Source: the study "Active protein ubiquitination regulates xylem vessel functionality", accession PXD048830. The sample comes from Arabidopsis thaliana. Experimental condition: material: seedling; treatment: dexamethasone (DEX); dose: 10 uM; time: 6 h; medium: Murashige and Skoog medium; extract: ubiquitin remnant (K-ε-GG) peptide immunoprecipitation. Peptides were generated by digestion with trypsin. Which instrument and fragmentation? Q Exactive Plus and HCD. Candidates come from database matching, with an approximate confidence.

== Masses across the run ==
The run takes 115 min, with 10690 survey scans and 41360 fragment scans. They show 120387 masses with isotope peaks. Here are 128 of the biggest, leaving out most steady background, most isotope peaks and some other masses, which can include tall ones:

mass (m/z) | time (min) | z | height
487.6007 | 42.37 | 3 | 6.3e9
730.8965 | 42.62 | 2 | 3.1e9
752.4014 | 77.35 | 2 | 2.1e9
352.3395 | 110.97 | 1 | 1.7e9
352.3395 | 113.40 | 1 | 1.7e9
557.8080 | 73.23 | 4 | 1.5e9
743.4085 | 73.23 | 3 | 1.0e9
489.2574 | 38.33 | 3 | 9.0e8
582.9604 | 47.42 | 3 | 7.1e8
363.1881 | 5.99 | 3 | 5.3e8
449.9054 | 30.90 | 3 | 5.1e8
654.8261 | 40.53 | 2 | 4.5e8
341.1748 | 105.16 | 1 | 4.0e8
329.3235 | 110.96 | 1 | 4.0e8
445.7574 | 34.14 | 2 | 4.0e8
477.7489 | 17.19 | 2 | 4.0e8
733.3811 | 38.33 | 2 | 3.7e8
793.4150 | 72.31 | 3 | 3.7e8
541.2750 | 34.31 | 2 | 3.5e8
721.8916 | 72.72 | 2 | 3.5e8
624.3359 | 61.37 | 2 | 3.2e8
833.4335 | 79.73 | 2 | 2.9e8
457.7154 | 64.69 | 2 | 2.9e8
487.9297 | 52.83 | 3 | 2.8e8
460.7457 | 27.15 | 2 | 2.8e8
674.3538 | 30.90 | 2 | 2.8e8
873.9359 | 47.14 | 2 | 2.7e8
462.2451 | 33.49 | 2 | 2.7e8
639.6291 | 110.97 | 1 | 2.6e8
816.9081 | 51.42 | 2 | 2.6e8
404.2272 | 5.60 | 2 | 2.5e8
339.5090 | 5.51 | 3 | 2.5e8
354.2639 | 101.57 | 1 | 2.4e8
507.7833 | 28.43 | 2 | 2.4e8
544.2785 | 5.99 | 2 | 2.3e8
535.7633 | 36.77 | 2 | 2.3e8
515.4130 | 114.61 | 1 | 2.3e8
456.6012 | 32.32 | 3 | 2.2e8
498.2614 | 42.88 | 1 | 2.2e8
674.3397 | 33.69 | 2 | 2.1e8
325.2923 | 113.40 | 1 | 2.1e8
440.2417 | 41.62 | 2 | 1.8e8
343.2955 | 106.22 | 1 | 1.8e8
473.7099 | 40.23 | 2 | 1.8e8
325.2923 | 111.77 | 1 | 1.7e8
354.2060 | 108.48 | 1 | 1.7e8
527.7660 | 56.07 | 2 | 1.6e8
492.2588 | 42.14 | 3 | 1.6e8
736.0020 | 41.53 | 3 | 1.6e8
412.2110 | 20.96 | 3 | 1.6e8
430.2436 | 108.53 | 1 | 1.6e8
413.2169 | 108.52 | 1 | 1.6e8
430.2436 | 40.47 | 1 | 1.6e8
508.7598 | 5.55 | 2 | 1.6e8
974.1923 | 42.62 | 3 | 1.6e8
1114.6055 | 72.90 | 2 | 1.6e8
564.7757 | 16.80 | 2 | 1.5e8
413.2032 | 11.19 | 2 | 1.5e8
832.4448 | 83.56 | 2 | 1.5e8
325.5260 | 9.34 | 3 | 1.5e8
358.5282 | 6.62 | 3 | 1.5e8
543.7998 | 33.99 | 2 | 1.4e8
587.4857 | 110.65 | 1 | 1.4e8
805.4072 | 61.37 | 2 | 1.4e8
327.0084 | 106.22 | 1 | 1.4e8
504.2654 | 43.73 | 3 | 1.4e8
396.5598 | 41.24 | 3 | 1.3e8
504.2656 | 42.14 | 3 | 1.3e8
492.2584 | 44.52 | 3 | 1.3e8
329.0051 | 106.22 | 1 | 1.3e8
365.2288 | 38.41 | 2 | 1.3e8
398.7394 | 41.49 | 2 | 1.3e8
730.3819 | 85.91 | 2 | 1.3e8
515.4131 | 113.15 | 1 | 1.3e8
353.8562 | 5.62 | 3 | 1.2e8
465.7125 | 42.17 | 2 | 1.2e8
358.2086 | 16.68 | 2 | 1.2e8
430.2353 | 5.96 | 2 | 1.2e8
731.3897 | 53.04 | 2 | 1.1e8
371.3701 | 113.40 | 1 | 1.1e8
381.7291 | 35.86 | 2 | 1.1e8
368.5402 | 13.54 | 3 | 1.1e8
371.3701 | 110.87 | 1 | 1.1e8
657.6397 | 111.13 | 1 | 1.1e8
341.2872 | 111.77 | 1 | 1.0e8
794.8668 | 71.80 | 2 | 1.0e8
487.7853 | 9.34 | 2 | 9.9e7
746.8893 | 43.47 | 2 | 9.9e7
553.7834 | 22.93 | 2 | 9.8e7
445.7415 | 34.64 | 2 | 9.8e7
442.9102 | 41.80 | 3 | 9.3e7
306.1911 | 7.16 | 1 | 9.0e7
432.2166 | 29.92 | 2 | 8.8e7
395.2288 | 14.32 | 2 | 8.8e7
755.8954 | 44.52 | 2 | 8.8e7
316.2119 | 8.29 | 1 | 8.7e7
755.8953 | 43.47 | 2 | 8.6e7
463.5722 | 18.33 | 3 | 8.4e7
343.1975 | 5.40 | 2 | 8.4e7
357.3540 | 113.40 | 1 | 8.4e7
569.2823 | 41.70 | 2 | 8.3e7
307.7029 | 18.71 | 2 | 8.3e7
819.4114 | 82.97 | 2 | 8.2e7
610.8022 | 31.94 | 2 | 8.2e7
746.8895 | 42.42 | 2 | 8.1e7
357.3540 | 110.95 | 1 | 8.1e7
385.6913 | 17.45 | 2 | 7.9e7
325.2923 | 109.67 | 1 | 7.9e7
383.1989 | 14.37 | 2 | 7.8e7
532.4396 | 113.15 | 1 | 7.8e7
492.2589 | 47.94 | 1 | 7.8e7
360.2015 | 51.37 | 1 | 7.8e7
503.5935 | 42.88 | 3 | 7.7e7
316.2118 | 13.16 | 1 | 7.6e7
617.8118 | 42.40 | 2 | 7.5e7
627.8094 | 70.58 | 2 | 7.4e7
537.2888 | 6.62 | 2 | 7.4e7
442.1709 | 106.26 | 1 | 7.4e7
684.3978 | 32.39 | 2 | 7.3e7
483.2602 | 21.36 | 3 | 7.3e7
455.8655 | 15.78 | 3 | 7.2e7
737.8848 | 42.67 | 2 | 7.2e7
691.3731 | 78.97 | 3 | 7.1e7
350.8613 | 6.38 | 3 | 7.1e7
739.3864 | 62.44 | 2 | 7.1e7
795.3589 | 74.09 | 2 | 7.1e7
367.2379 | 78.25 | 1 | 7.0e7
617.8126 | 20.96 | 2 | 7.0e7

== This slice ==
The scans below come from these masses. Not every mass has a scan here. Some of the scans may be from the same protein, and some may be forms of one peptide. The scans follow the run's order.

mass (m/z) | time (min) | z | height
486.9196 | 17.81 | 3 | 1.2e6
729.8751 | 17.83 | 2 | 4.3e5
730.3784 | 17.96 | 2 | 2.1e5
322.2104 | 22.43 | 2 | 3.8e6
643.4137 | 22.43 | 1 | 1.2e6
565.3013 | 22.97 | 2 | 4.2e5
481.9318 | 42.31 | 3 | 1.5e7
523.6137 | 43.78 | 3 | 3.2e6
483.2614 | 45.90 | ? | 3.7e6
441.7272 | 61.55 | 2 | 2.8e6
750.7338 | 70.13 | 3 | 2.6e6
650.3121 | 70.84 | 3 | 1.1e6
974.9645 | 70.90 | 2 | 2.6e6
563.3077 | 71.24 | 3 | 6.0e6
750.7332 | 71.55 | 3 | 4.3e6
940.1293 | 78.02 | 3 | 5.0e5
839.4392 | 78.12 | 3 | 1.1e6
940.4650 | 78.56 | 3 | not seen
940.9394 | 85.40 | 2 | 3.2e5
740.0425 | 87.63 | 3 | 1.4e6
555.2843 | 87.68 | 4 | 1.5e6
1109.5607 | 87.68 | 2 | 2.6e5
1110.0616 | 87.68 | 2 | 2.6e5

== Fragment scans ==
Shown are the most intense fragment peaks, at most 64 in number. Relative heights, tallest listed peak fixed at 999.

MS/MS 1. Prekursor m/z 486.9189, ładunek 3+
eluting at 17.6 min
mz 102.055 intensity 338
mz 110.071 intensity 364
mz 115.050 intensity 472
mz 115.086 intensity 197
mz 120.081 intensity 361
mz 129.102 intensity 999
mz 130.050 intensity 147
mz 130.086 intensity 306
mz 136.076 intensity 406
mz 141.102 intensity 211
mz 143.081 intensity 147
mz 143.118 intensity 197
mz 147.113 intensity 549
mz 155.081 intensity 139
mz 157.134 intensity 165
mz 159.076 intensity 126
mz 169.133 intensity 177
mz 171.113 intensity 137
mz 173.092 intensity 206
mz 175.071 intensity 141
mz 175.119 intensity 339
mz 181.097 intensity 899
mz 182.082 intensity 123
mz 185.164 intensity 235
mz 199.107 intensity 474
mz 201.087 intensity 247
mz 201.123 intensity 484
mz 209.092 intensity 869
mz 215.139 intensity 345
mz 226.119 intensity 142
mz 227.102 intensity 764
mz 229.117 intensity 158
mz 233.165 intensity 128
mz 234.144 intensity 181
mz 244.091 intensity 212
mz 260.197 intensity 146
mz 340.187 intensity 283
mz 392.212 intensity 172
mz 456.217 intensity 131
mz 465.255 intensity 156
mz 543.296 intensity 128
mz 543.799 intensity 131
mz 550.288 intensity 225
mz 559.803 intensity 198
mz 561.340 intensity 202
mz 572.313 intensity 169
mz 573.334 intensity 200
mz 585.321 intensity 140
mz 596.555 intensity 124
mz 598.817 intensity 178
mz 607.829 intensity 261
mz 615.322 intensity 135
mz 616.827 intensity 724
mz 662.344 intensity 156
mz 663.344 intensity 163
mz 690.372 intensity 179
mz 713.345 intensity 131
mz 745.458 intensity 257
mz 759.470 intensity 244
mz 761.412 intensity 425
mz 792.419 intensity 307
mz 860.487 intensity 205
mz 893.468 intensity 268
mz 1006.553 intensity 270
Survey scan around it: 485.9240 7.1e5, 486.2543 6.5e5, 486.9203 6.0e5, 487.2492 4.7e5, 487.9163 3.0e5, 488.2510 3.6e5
Best candidate: EPPELTGTK(gg)SASK
Conf.: very high, 99%
Other contenders: n/a
Explained peaks:
102.055  a1
129.102  y1-H2O
130.086  y1-NH3
147.113  y1
199.107  a2
209.092  b2-H2O
227.102  b2
234.144  y2
340.187  int. PEL
392.212  y4
616.827  y11 2+
792.419  y7
893.468  y8
1006.553  y9

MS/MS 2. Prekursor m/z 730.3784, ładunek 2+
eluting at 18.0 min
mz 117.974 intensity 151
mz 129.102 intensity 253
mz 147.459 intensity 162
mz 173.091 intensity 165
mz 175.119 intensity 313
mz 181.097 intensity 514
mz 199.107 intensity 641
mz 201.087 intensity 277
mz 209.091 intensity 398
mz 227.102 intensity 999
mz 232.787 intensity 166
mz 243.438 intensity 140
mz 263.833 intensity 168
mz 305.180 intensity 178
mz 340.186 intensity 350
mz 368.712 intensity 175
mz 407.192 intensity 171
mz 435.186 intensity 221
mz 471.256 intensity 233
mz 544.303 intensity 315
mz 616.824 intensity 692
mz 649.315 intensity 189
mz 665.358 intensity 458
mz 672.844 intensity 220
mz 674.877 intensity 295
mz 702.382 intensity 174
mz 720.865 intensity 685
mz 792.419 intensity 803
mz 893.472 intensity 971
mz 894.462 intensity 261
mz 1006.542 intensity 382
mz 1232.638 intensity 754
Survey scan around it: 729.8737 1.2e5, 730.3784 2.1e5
Best candidate: EPPELTGTK(gg)SASK selected as M+1
Conf.: very high, 98%
Other contenders: n/a
Explained peaks:
129.102  y1-H2O
199.107  a2
209.091  b2-H2O
227.102  b2
305.180  y3
340.186  int. PEL
435.186  b4-H2O
616.824  y11 2+
649.315  b6-H2O
665.358  y12 2+
720.865  precursor-H2O 2+
792.419  y7
893.472  y8
1006.542  y9
1232.638  y11

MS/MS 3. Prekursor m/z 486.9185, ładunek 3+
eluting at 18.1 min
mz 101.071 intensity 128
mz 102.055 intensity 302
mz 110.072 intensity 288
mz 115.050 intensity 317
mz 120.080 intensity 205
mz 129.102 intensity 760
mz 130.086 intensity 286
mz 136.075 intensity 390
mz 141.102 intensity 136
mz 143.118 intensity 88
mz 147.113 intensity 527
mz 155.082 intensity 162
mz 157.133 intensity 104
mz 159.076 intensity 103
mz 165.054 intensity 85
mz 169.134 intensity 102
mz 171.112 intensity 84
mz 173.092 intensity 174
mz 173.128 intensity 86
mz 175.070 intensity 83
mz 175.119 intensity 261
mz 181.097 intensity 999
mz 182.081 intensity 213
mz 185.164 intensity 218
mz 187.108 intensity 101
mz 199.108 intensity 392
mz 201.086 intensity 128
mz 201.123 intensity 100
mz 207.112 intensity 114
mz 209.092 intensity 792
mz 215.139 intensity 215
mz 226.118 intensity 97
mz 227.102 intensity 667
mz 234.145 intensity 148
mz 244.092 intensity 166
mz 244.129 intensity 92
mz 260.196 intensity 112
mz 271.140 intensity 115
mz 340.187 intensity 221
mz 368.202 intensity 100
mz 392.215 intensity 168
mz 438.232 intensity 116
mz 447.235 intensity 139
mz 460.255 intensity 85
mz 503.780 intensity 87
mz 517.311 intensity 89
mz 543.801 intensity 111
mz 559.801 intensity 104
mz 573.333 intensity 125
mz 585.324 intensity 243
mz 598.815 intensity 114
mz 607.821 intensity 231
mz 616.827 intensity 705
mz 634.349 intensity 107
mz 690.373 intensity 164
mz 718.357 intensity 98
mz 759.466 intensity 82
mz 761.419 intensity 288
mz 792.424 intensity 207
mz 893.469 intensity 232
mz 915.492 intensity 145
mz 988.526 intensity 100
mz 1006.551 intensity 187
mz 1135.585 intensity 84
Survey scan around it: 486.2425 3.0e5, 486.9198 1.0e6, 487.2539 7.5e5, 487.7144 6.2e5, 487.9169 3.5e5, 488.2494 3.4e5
Same precursor as scan 1. Recurring here: that scan's b2, y1, y2, y4, y7, y8, y9 and y11 2+.
Best candidate: EPPELTGTK(gg)SASK
Conf.: very high, 99%
Other contenders: n/a
Explained peaks:
102.055  a1
129.102  y1-H2O
130.086  y1-NH3
147.113  y1
159.076  int. TG
199.108  a2
209.092  b2-H2O
215.139  int. LT
227.102  b2
234.145  y2
340.187  int. PEL
368.202  y6 2+
392.215  y4
438.232  y8-H2O 2+
447.235  y8 2+
503.780  y9 2+
607.821  y11-H2O 2+
616.827  y11 2+
634.349  y5
792.424  y7
893.469  y8
988.526  y9-H2O
1006.551  y9
1135.585  y10

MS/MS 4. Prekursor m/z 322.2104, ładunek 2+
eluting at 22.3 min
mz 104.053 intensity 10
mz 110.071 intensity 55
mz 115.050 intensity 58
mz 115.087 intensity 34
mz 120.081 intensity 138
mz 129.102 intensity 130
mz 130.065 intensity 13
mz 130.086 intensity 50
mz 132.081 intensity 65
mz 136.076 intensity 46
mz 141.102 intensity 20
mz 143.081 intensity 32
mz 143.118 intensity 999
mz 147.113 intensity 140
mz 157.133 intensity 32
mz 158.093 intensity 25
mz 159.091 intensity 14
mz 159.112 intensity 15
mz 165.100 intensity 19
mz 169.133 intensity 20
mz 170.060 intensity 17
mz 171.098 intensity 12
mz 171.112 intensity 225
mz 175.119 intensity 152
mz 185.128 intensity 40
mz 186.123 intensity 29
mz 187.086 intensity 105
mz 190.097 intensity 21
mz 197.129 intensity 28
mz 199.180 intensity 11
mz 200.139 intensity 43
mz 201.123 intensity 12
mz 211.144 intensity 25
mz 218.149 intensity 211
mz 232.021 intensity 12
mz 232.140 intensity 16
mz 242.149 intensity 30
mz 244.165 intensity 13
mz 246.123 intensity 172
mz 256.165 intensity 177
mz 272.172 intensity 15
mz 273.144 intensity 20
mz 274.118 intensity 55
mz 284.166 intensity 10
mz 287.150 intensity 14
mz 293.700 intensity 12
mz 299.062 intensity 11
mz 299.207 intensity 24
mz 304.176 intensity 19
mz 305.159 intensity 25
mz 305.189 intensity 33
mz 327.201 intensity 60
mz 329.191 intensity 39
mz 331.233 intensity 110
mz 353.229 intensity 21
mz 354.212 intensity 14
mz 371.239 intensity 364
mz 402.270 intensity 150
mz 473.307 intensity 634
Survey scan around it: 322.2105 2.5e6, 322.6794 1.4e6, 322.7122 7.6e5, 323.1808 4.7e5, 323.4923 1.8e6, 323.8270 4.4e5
Best candidate: GLAALAK
Conf.: very high, 99%
Other contenders: n/a
Explained peaks:
115.087  int. AA-CO
129.102  y1-H2O
130.086  y1-NH3
143.081  int. AA
143.118  a2
147.113  y1
157.133  int. LA-CO
171.112  b2
185.128  int. LA
200.139  y2-H2O
201.123  y2-NH3
218.149  y2
242.149  b3
256.165  int. LAA
293.700  y6 2+
327.201  int. AALA
331.233  y3
402.270  y4
473.307  y5

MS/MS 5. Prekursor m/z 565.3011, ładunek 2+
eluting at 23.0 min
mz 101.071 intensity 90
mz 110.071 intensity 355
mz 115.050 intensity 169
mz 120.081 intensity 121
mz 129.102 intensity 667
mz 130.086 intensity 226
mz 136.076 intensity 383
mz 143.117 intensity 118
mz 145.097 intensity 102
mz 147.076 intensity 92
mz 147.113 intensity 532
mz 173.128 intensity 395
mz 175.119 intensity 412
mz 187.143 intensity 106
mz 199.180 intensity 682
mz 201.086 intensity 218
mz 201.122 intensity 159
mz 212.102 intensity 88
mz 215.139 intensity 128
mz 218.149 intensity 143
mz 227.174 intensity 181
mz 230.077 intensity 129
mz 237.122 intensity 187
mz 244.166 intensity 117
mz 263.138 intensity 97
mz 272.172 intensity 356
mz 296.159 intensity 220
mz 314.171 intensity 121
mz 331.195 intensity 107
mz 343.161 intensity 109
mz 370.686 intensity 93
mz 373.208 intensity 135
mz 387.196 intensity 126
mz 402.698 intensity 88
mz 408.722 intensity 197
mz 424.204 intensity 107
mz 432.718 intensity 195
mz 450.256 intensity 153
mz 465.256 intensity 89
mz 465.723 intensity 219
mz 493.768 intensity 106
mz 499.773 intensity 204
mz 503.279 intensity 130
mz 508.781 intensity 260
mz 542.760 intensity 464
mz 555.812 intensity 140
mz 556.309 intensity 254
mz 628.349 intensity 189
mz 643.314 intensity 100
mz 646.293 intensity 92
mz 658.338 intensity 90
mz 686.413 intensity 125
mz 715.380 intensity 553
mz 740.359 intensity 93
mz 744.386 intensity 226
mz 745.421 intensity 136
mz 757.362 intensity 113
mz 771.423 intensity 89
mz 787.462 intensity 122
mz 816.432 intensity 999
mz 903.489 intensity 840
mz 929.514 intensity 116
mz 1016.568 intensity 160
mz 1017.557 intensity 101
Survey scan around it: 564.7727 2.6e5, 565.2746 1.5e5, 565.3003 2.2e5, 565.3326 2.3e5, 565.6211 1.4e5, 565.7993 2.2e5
Best candidate: (ac)-ASLTSNK(gg)PR
Conf.: very high, 99%
Other contenders: n/a
Explained peaks:
175.119  y1
201.086  b2
272.172  y2
296.159  b3-H2O
314.171  b3
408.722  y6 2+
465.256  y7 2+
499.773  y8-H2O 2+
508.781  y8 2+
628.349  y4
715.380  y5
816.432  y6
929.514  y7
1016.568  y8

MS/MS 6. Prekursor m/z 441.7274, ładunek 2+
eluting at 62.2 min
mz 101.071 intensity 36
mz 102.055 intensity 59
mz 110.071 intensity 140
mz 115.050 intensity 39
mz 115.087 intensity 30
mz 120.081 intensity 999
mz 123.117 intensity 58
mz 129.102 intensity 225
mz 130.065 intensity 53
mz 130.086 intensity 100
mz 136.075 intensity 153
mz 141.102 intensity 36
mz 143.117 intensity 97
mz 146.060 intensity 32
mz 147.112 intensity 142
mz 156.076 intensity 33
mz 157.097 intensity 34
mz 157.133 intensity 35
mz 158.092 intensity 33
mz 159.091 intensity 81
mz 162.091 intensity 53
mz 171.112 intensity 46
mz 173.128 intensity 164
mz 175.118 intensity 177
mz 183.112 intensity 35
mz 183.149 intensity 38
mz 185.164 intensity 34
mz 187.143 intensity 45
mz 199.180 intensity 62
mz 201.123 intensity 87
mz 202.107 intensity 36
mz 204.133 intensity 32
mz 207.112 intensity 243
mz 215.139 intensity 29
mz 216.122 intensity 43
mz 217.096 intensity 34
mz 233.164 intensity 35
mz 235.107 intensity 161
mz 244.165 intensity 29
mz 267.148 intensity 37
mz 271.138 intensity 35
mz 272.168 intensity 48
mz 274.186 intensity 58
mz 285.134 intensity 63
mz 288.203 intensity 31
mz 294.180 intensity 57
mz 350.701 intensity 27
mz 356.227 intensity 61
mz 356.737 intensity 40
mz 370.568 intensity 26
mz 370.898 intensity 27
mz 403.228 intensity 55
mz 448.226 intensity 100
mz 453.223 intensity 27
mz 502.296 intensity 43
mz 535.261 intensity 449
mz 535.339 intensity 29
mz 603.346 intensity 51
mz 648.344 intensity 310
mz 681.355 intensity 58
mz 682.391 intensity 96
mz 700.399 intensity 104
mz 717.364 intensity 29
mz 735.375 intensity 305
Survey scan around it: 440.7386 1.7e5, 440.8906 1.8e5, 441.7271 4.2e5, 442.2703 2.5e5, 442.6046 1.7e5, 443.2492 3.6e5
Best candidate: FSISWSR
Conf.: high, 85%
Other contenders: other (very low, 15%)
Explained peaks:
120.081  F immonium
158.092  y1-NH3
159.091  W immonium
173.128  int. SI-CO
175.118  y1
183.112  int. SI-H2O
201.123  int. SI
207.112  a2
217.096  b2-H2O
235.107  b2
448.226  y3
535.261  y4
648.344  y5
717.364  y6-H2O
735.375  y6

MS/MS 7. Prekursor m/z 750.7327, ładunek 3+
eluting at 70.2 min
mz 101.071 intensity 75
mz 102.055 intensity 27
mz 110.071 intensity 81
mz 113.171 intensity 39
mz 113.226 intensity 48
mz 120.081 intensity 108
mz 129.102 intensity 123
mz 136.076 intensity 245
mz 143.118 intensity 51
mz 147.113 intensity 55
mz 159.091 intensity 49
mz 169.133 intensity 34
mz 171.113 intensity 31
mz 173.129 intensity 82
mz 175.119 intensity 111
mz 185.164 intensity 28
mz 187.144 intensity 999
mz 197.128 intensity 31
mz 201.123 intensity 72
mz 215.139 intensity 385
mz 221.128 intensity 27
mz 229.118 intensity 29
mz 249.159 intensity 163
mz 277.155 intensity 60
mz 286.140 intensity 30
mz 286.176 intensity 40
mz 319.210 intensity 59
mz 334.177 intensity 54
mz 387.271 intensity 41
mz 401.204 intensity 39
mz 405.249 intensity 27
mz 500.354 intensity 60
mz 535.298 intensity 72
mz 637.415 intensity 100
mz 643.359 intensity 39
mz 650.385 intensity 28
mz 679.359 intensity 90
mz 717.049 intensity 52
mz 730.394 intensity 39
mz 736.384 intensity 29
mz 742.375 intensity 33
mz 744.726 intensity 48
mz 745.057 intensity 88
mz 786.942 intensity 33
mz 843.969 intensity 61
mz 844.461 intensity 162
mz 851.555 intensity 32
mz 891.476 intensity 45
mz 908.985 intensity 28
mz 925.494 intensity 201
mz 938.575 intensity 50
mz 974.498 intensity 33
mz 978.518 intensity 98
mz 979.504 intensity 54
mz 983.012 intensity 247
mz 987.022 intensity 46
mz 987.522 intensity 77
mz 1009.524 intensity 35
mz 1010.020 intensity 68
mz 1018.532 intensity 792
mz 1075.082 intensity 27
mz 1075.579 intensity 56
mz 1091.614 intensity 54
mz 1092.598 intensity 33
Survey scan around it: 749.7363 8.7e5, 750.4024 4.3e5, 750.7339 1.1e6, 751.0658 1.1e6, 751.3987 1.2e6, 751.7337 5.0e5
Best candidate: LYGVEPVESAILSGGK(gg)PGPHK selected as M+1
Conf.: very high, 99%
Other contenders: n/a
Explained peaks:
102.055  E immonium
110.071  H immonium
129.102  y1-H2O
136.076  Y immonium
147.113  y1
249.159  a2
277.155  b2
286.140  int. GVE
334.177  b3
401.204  int. ESAI
535.298  y5
744.726  precursor-NH3 3+
745.057  precursor-NH3 3+ M+1
786.942  y15-H2O 2+
844.461  y16 2+
891.476  y8
908.985  y17 2+
974.498  b9
978.518  y9
987.022  y19 2+
987.522  y19 2+ M+1
1091.614  y10

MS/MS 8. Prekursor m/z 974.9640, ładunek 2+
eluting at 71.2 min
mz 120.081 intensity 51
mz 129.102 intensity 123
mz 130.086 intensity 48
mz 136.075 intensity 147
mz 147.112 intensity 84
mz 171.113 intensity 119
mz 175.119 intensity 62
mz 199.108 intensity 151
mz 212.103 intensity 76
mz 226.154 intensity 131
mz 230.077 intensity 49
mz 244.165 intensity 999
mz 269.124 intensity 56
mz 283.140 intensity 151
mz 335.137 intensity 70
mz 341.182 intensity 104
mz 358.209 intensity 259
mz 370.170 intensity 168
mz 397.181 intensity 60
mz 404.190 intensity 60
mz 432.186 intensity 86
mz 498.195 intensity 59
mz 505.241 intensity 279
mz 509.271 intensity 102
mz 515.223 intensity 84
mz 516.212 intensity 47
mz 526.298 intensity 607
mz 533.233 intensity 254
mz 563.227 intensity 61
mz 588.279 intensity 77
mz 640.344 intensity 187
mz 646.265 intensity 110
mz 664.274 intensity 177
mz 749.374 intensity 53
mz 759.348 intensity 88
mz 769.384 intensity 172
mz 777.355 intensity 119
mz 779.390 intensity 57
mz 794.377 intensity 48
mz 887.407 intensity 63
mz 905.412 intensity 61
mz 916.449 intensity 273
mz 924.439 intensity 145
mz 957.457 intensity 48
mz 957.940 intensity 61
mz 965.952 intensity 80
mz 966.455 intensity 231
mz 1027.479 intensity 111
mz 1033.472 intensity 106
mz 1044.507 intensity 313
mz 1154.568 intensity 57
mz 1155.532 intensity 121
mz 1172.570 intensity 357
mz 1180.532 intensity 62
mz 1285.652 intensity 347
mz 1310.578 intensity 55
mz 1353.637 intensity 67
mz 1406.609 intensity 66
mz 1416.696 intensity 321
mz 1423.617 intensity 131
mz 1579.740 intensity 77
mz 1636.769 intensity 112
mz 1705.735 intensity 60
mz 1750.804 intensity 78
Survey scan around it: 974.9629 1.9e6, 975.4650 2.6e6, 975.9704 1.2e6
Best candidate: TPNGYMLQQFENPANPK
Conf.: very high, 99%
Other contenders: n/a
Explained peaks:
120.081  F immonium
129.102  y1-H2O
130.086  y1-NH3
136.075  Y immonium
147.112  y1
171.113  a2
199.108  b2
212.103  int. PN
226.154  y2-H2O
244.165  y2
269.124  int. PNG
283.140  int. NPA
341.182  y3-NH3
358.209  y3
370.170  b4
397.181  int. NPAN
404.190  int. QQF
432.186  int. PNGY
505.241  a5
509.271  y5-NH3
515.223  b5-H2O
516.212  b5-NH3
526.298  y5
533.233  b5
563.227  int. PNGYM
640.344  y6
646.265  b6-H2O
664.274  b6
759.348  b7-H2O
769.384  y7
777.355  b7
887.407  b8-H2O
905.412  b8
916.449  y8
924.439  y16 2+
965.952  precursor-H2O 2+
966.455  precursor-NH3 2+
1027.479  y9-NH3
1033.472  b9
1044.507  y9
1154.568  y10-H2O
1155.532  y10-NH3
1172.570  y10
1180.532  b10
1285.652  y11
1406.609  b12-NH3
1416.696  y12
1423.617  b12
1579.740  y13
1636.769  y14
1705.735  b15
1750.804  y15

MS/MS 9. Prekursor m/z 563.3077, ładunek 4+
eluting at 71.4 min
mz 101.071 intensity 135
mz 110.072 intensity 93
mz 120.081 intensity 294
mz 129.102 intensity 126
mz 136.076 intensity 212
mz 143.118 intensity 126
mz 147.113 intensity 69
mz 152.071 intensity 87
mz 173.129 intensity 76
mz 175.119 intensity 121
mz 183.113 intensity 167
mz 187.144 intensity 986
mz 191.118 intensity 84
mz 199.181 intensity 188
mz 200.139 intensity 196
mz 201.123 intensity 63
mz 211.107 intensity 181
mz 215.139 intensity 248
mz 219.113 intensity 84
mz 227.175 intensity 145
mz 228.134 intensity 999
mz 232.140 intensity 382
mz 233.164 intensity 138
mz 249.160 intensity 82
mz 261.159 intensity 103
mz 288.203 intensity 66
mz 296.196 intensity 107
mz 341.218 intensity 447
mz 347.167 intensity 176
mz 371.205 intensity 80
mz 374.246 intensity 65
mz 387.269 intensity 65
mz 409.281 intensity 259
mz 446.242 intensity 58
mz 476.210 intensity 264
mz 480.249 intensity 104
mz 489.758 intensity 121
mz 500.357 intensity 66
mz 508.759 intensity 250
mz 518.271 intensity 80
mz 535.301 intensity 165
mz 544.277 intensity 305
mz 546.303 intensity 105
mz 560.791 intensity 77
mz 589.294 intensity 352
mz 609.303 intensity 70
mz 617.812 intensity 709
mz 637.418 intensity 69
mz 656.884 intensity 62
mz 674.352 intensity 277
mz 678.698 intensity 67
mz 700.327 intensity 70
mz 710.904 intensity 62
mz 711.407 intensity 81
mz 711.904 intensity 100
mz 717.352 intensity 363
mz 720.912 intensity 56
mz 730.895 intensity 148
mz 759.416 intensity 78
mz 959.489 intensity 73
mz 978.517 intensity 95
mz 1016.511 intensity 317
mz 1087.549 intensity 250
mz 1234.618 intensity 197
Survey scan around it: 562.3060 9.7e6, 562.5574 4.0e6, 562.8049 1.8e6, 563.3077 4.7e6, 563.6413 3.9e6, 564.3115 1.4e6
Best candidate: LYGVEPVESAILSGGK(gg)PGPHK selected as M+1
Conf.: moderate, 80%
Other contenders: other (very low, 20%)
Explained peaks:
110.072  H immonium
129.102  y1-H2O
136.076  Y immonium
147.113  y1
191.118  y3 2+
249.160  a2
446.242  y8 2+
489.758  y9 2+
518.271  y5-NH3
535.301  y5
544.277  b5-H2O
546.303  y10 2+
978.517  y9

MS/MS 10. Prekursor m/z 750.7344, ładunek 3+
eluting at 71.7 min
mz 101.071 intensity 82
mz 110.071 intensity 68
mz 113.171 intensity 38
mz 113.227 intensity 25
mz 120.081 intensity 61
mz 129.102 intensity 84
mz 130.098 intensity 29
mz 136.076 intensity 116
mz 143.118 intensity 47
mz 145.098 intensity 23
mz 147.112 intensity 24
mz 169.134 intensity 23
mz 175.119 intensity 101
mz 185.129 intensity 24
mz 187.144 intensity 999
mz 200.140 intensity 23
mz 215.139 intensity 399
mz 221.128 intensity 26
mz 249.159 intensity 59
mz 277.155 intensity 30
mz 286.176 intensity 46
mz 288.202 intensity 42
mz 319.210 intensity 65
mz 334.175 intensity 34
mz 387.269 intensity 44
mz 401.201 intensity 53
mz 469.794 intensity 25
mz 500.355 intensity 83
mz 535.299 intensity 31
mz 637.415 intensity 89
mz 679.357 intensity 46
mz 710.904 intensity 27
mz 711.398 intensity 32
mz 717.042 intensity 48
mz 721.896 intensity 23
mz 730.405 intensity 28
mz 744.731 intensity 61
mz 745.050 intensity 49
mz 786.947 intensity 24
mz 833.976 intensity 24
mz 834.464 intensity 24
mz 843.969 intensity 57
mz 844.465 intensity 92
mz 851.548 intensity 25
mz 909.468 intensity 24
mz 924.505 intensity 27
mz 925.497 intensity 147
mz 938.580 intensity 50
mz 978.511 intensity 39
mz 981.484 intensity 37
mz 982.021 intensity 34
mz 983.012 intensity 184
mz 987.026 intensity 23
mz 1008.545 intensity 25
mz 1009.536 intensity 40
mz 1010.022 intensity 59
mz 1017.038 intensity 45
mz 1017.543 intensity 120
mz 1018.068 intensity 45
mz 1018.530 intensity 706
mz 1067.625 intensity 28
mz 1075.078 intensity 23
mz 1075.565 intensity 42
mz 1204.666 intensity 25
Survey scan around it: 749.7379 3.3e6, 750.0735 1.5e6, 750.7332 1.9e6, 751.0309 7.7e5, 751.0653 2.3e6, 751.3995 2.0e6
Best candidate: LYGVEPVESAILSGGK(gg)PGPHK selected as M+1
Conf.: low, 60%
Other contenders: other (low, 40%)
Explained peaks:
110.071  H immonium
129.102  y1-H2O
136.076  Y immonium
147.112  y1
249.159  a2
277.155  b2
334.175  b3
535.299  y5
744.731  precursor-NH3 3+
834.464  y7
844.465  y16 2+
978.511  y9
987.026  y19 2+
1204.666  y11

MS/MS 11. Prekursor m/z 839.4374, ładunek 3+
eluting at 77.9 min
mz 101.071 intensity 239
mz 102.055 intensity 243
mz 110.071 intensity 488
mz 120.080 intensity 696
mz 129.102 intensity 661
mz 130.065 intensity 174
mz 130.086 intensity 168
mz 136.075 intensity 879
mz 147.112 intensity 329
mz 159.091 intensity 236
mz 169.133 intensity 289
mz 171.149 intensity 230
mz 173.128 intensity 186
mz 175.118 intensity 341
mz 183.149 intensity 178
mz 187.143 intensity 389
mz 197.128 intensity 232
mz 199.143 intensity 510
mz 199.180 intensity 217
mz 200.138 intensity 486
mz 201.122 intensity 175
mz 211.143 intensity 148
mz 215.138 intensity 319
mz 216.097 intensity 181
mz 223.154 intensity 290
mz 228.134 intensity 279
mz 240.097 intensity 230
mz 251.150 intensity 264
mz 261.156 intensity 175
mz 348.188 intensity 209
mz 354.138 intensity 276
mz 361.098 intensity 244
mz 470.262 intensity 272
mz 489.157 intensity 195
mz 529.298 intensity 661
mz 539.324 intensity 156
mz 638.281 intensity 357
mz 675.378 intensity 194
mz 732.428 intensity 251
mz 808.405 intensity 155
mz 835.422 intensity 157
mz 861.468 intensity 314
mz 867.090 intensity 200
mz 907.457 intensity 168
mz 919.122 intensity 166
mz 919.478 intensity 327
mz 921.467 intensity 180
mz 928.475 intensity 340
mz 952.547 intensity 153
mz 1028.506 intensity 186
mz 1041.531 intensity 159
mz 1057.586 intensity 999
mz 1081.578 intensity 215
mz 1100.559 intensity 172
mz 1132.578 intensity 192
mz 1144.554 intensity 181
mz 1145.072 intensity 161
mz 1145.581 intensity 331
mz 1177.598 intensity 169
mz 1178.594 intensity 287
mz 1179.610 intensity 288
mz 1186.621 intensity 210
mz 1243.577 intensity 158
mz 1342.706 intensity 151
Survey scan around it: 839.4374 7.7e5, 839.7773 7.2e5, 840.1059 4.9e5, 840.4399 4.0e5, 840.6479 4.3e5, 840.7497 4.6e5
Best candidate: EQNANVK(gg)LYGVEPVESAILSGGK
Conf.: high, 90%
Other contenders: n/a
Explained peaks:
101.071  Q immonium
102.055  a1
129.102  y1-H2O
130.086  y1-NH3
136.075  Y immonium
147.112  y1
240.097  b2-H2O
261.156  y3
348.188  y4
354.138  b3-H2O
529.298  y11 2+
638.281  b6-H2O
732.428  y8
861.468  y9
1028.506  b18 2+
1057.586  y11
1186.621  y12
1342.706  y14

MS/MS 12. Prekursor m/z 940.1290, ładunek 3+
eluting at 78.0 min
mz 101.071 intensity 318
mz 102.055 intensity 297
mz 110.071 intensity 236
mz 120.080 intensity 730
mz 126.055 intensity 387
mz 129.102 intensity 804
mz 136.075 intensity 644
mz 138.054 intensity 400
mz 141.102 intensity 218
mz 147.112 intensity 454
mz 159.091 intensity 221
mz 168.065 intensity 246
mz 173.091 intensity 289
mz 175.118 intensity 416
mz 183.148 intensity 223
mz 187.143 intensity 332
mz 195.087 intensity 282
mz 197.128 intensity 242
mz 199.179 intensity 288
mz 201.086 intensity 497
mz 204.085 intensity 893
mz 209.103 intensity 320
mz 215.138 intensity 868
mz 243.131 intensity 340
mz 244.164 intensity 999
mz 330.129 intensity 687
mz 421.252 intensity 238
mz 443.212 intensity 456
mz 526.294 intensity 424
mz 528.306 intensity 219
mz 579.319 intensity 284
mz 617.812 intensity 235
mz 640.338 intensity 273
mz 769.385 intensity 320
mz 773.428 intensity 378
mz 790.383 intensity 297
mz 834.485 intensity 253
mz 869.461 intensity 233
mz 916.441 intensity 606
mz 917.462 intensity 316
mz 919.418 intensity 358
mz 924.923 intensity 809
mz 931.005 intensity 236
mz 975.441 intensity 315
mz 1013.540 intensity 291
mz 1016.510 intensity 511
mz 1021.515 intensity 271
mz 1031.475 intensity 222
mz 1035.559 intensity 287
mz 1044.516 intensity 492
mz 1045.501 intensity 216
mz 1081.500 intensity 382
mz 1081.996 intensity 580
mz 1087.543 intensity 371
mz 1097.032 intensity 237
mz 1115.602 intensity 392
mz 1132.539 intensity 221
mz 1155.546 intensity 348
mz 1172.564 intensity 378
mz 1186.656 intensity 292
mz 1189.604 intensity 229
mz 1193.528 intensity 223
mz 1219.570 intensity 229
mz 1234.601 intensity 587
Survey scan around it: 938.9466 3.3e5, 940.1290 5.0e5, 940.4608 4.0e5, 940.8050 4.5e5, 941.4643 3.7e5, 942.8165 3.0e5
Relative to scan 8, this peptide measures about 869.45 Da heavier. Shared peaks include scan 8's y1, y2, y5, y6, y7, y8, y9 and y10.
Best candidate: AEEILAK(gg)TPN(deam)GYMLQQFENPANPK
Conf.: high, 90%
Other contenders: n/a
Explained peaks:
101.071  Q immonium
102.055  E immonium
120.080  F immonium
129.102  y1-H2O
136.075  Y immonium
147.112  y1
173.091  a2
201.086  b2
215.138  int. EI-CO
243.131  int. EI
244.164  y2
330.129  b3
443.212  b4
526.294  y5
640.338  y6
769.385  y7
790.383  y13 2+
869.461  b7
916.441  y8
924.923  y16 2+
975.441  y17 2+
1016.510  b17-H2O 2+
1044.516  y9
1081.500  b18-NH3 2+
1081.996  b18-NH3 2+ M+1
1155.546  y10-NH3
1172.564  y10

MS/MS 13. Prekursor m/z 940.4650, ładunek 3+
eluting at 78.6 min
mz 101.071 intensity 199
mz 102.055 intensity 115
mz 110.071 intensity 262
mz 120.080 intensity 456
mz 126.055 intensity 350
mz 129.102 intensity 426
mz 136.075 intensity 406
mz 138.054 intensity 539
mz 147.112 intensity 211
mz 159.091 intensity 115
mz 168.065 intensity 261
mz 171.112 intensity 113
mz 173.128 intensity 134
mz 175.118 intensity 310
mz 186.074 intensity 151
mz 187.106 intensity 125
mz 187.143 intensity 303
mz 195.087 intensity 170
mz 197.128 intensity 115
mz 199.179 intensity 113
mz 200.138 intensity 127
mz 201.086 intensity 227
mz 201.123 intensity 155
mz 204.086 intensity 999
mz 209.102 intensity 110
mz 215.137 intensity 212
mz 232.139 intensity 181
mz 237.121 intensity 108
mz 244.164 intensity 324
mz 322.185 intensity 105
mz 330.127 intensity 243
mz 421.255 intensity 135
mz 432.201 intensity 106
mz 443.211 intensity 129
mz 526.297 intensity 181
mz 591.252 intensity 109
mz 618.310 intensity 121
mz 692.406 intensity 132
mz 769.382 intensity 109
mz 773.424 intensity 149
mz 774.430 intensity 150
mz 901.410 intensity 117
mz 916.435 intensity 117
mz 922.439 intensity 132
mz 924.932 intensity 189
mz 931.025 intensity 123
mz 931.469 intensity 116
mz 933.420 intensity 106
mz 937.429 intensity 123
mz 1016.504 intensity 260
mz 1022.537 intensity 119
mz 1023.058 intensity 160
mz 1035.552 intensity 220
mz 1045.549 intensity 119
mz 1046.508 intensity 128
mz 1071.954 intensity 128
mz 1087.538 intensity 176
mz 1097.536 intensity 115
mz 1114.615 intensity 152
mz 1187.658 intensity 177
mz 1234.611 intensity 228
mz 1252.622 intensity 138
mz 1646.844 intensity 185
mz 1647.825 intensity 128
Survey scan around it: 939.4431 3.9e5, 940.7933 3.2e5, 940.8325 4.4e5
Best candidate: AEEILAK(gg)TPN(deam)GYMLQQFENPANPK selected as M+1
Conf.: moderate, 65%
Other contenders: AEEILAK(gg)TPNGYMLQ(deam)QFENPANPK selected as M+1 (very low, 5%); AEEILAK(gg)TPNGYMLQQ(deam)FENPANPK selected as M+1 (very low, 5%); other (very low, 25%)
Explained peaks for the leading candidate:
101.071  Q immonium
102.055  E immonium
120.080  F immonium
129.102  y1-H2O
136.075  Y immonium
147.112  y1
201.086  b2
244.164  y2
330.127  b3
443.211  b4
526.297  y5
769.382  y7
916.435  y8
924.932  y16 2+
1016.504  b17-H2O 2+

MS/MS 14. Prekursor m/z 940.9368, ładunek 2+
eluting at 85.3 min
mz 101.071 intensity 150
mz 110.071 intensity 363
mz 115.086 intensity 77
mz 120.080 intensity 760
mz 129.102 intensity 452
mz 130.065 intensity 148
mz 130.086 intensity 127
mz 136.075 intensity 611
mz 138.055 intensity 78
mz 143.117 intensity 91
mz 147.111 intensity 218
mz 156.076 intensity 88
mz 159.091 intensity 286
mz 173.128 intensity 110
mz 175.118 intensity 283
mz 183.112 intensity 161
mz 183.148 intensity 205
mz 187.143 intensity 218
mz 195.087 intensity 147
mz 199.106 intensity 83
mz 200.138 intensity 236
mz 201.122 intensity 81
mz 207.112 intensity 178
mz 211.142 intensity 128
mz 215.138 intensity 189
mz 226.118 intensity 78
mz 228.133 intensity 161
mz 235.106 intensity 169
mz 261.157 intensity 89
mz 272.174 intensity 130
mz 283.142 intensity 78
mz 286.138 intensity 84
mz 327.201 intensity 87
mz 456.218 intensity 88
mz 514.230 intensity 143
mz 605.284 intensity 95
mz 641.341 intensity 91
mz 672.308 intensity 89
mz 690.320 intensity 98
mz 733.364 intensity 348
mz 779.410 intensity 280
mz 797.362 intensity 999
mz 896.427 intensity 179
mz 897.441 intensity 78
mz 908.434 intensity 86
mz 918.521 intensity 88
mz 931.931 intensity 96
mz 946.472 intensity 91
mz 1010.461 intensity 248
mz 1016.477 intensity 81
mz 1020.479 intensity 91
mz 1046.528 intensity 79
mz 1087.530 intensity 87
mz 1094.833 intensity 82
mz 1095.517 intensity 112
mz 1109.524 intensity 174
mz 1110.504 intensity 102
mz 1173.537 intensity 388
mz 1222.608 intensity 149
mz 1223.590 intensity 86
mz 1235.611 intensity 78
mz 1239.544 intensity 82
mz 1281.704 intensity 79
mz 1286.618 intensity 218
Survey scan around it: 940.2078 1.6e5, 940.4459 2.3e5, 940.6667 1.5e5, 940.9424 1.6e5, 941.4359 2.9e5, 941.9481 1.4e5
Best candidate: AYSSWLYNVPWGM(ox)YK
Conf.: very high, 99%
Other contenders: n/a
Explained peaks:
129.102  y1-H2O
130.086  y1-NH3
136.075  Y immonium
147.111  y1
159.091  W immonium
207.112  a2
235.106  b2
514.230  y4
690.320  b6-H2O
733.364  y6-CH4SO
797.362  y6
896.427  y7
931.931  precursor-H2O 2+
946.472  y8-CH4SO
1010.461  y8
1173.537  y9
1286.618  y10

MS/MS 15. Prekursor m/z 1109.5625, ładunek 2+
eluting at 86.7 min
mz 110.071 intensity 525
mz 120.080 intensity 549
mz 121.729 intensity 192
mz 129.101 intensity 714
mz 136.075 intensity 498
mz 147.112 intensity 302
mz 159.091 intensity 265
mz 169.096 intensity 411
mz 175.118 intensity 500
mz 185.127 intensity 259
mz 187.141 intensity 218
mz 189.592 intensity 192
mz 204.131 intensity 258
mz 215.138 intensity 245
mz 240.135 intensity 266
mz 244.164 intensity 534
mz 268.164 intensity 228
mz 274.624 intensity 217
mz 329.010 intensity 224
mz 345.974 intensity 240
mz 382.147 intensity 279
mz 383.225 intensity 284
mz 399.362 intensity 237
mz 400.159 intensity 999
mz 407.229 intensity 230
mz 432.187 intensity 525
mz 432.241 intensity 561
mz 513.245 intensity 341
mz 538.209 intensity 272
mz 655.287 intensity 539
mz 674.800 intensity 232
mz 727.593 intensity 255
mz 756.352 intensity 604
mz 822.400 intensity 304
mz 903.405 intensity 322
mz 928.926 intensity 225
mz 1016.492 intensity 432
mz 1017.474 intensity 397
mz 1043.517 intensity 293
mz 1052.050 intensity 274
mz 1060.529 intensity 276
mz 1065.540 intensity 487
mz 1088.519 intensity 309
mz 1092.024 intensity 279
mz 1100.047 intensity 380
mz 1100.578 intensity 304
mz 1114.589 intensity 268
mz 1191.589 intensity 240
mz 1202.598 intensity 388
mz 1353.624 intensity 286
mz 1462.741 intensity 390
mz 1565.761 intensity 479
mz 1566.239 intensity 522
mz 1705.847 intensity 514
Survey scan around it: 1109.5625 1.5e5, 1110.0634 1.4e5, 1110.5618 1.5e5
Best candidate: DFHIGWFIHPLVYGEYPK
Conf.: very high, 99%
Other contenders: n/a
Explained peaks:
110.071  H immonium
120.080  F immonium
129.101  y1-H2O
136.075  Y immonium
147.112  y1
159.091  W immonium
244.164  y2
382.147  b3-H2O
400.159  b3
407.229  y3
513.245  b4
756.352  b6
903.405  b7
1016.492  b8
1043.517  y17-NH3 2+
1052.050  y17 2+
1065.540  y9
1202.598  y10
1462.741  b12
1705.847  y14

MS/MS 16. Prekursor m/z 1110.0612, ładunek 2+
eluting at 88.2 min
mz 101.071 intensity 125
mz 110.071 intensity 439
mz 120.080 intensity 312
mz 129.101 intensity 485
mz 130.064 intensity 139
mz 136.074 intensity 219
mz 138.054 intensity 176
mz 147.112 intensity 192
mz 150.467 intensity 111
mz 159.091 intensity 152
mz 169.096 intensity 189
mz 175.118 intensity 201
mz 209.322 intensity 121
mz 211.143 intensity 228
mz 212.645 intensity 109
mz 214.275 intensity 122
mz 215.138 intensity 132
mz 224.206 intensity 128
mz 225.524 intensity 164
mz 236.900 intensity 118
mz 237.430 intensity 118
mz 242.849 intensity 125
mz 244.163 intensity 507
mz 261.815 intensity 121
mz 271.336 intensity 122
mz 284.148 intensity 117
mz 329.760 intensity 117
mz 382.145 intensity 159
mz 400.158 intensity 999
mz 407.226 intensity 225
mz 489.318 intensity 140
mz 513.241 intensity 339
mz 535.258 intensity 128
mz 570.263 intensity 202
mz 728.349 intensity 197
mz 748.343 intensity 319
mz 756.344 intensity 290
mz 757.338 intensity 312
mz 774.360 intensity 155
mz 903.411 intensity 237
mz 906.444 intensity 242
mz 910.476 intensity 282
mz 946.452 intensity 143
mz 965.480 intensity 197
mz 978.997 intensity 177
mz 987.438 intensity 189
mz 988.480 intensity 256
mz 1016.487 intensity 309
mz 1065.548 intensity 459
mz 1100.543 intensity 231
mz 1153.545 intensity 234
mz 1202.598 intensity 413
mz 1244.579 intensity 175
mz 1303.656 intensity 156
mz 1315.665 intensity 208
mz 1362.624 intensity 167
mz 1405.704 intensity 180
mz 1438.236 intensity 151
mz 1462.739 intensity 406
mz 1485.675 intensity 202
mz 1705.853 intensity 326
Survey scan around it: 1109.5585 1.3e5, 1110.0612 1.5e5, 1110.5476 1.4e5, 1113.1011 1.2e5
Best candidate: DFHIGWFIHPLVYGEYPK selected as M+1
Conf.: very high, 99%
Other contenders: n/a
Explained peaks:
110.071  H immonium
120.080  F immonium
129.101  y1-H2O
136.074  Y immonium
147.112  y1
159.091  W immonium
211.143  int. PL
244.163  y2
382.145  b3-H2O
400.158  b3
407.226  y3
513.241  b4
570.263  b5
728.349  a6
756.344  b6
903.411  b7
906.444  b15 2+
1016.487  b8
1065.548  y9
1100.543  precursor-H2O 2+
1153.545  b9
1202.598  y10
1462.739  b12
1705.853  y14

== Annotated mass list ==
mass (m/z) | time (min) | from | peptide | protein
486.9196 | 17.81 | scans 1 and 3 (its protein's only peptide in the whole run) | EPPELTGTK(gg)SASK | DTX33 (rests on one peptide)
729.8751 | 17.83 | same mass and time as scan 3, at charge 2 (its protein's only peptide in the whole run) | EPPELTGTK(gg)SASK | DTX33 (rests on one peptide)
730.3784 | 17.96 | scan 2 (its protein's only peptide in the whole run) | EPPELTGTK(gg)SASK selected as M+1 | DTX33 (rests on one peptide)
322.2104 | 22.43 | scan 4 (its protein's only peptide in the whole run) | GLAALAK | PDIL1-3 (rests on one peptide)
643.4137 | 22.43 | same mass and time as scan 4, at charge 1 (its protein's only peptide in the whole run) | GLAALAK | PDIL1-3 (rests on one peptide)
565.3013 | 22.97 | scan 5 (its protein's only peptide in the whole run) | (ac)-ASLTSNK(gg)PR | Exostosin GT47 domain-containing protein (A0A178WI44) (rests on one peptide)
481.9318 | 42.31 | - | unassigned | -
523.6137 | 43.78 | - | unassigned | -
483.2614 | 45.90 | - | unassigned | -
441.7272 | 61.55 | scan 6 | FSISWSR | BGLU44 (or a close relative)
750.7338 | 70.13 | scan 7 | LYGVEPVESAILSGGK(gg)PGPHK selected as M+1 | OASA1
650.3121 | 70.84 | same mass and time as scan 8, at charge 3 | TPNGYMLQQFENPANPK | OASA1 (or a close relative)
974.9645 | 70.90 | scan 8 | TPNGYMLQQFENPANPK | OASA1 (or a close relative)
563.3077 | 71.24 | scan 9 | LYGVEPVESAILSGGK(gg)PGPHK selected as M+1 (uncertain) | OASA1, if the peptide is right
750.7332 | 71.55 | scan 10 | LYGVEPVESAILSGGK(gg)PGPHK selected as M+1 (uncertain) | OASA1, if the peptide is right
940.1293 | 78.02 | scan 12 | AEEILAK(gg)TPN(deam)GYMLQQFENPANPK | OASA1 (or a close relative)
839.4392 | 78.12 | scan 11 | EQNANVK(gg)LYGVEPVESAILSGGK | OASA1
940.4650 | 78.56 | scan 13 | AEEILAK(gg)TPN(deam)GYMLQQFENPANPK selected as M+1 (uncertain) | OASA1 (or a close relative), if the peptide is right
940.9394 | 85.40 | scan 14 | AYSSWLYNVPWGM(ox)YK | BGLU44
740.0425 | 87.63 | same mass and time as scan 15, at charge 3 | DFHIGWFIHPLVYGEYPK | BGLU44
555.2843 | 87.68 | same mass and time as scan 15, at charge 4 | DFHIGWFIHPLVYGEYPK | BGLU44
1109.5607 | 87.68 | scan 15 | DFHIGWFIHPLVYGEYPK | BGLU44
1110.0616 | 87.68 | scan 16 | DFHIGWFIHPLVYGEYPK selected as M+1 | BGLU44

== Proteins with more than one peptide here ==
- Scans 6, 14, 15 and 16: 3 peptides of Beta-glucosidase 44 (BGLU44, Q9LV33). These scans cover residues 116-122, 297-314 and 387-401 of its 512 residues. 1 of the peptides could also come from a close relative.
- Scans 7, 8, 11 and 12: 4 peptides of Cysteine synthase 1 (OASA1, P47998). These scans cover residues 132-155 and 195-222 of its 322 residues. 2 of the peptides could also come from a close relative. Scans 9, 10 and 13 may belong here too.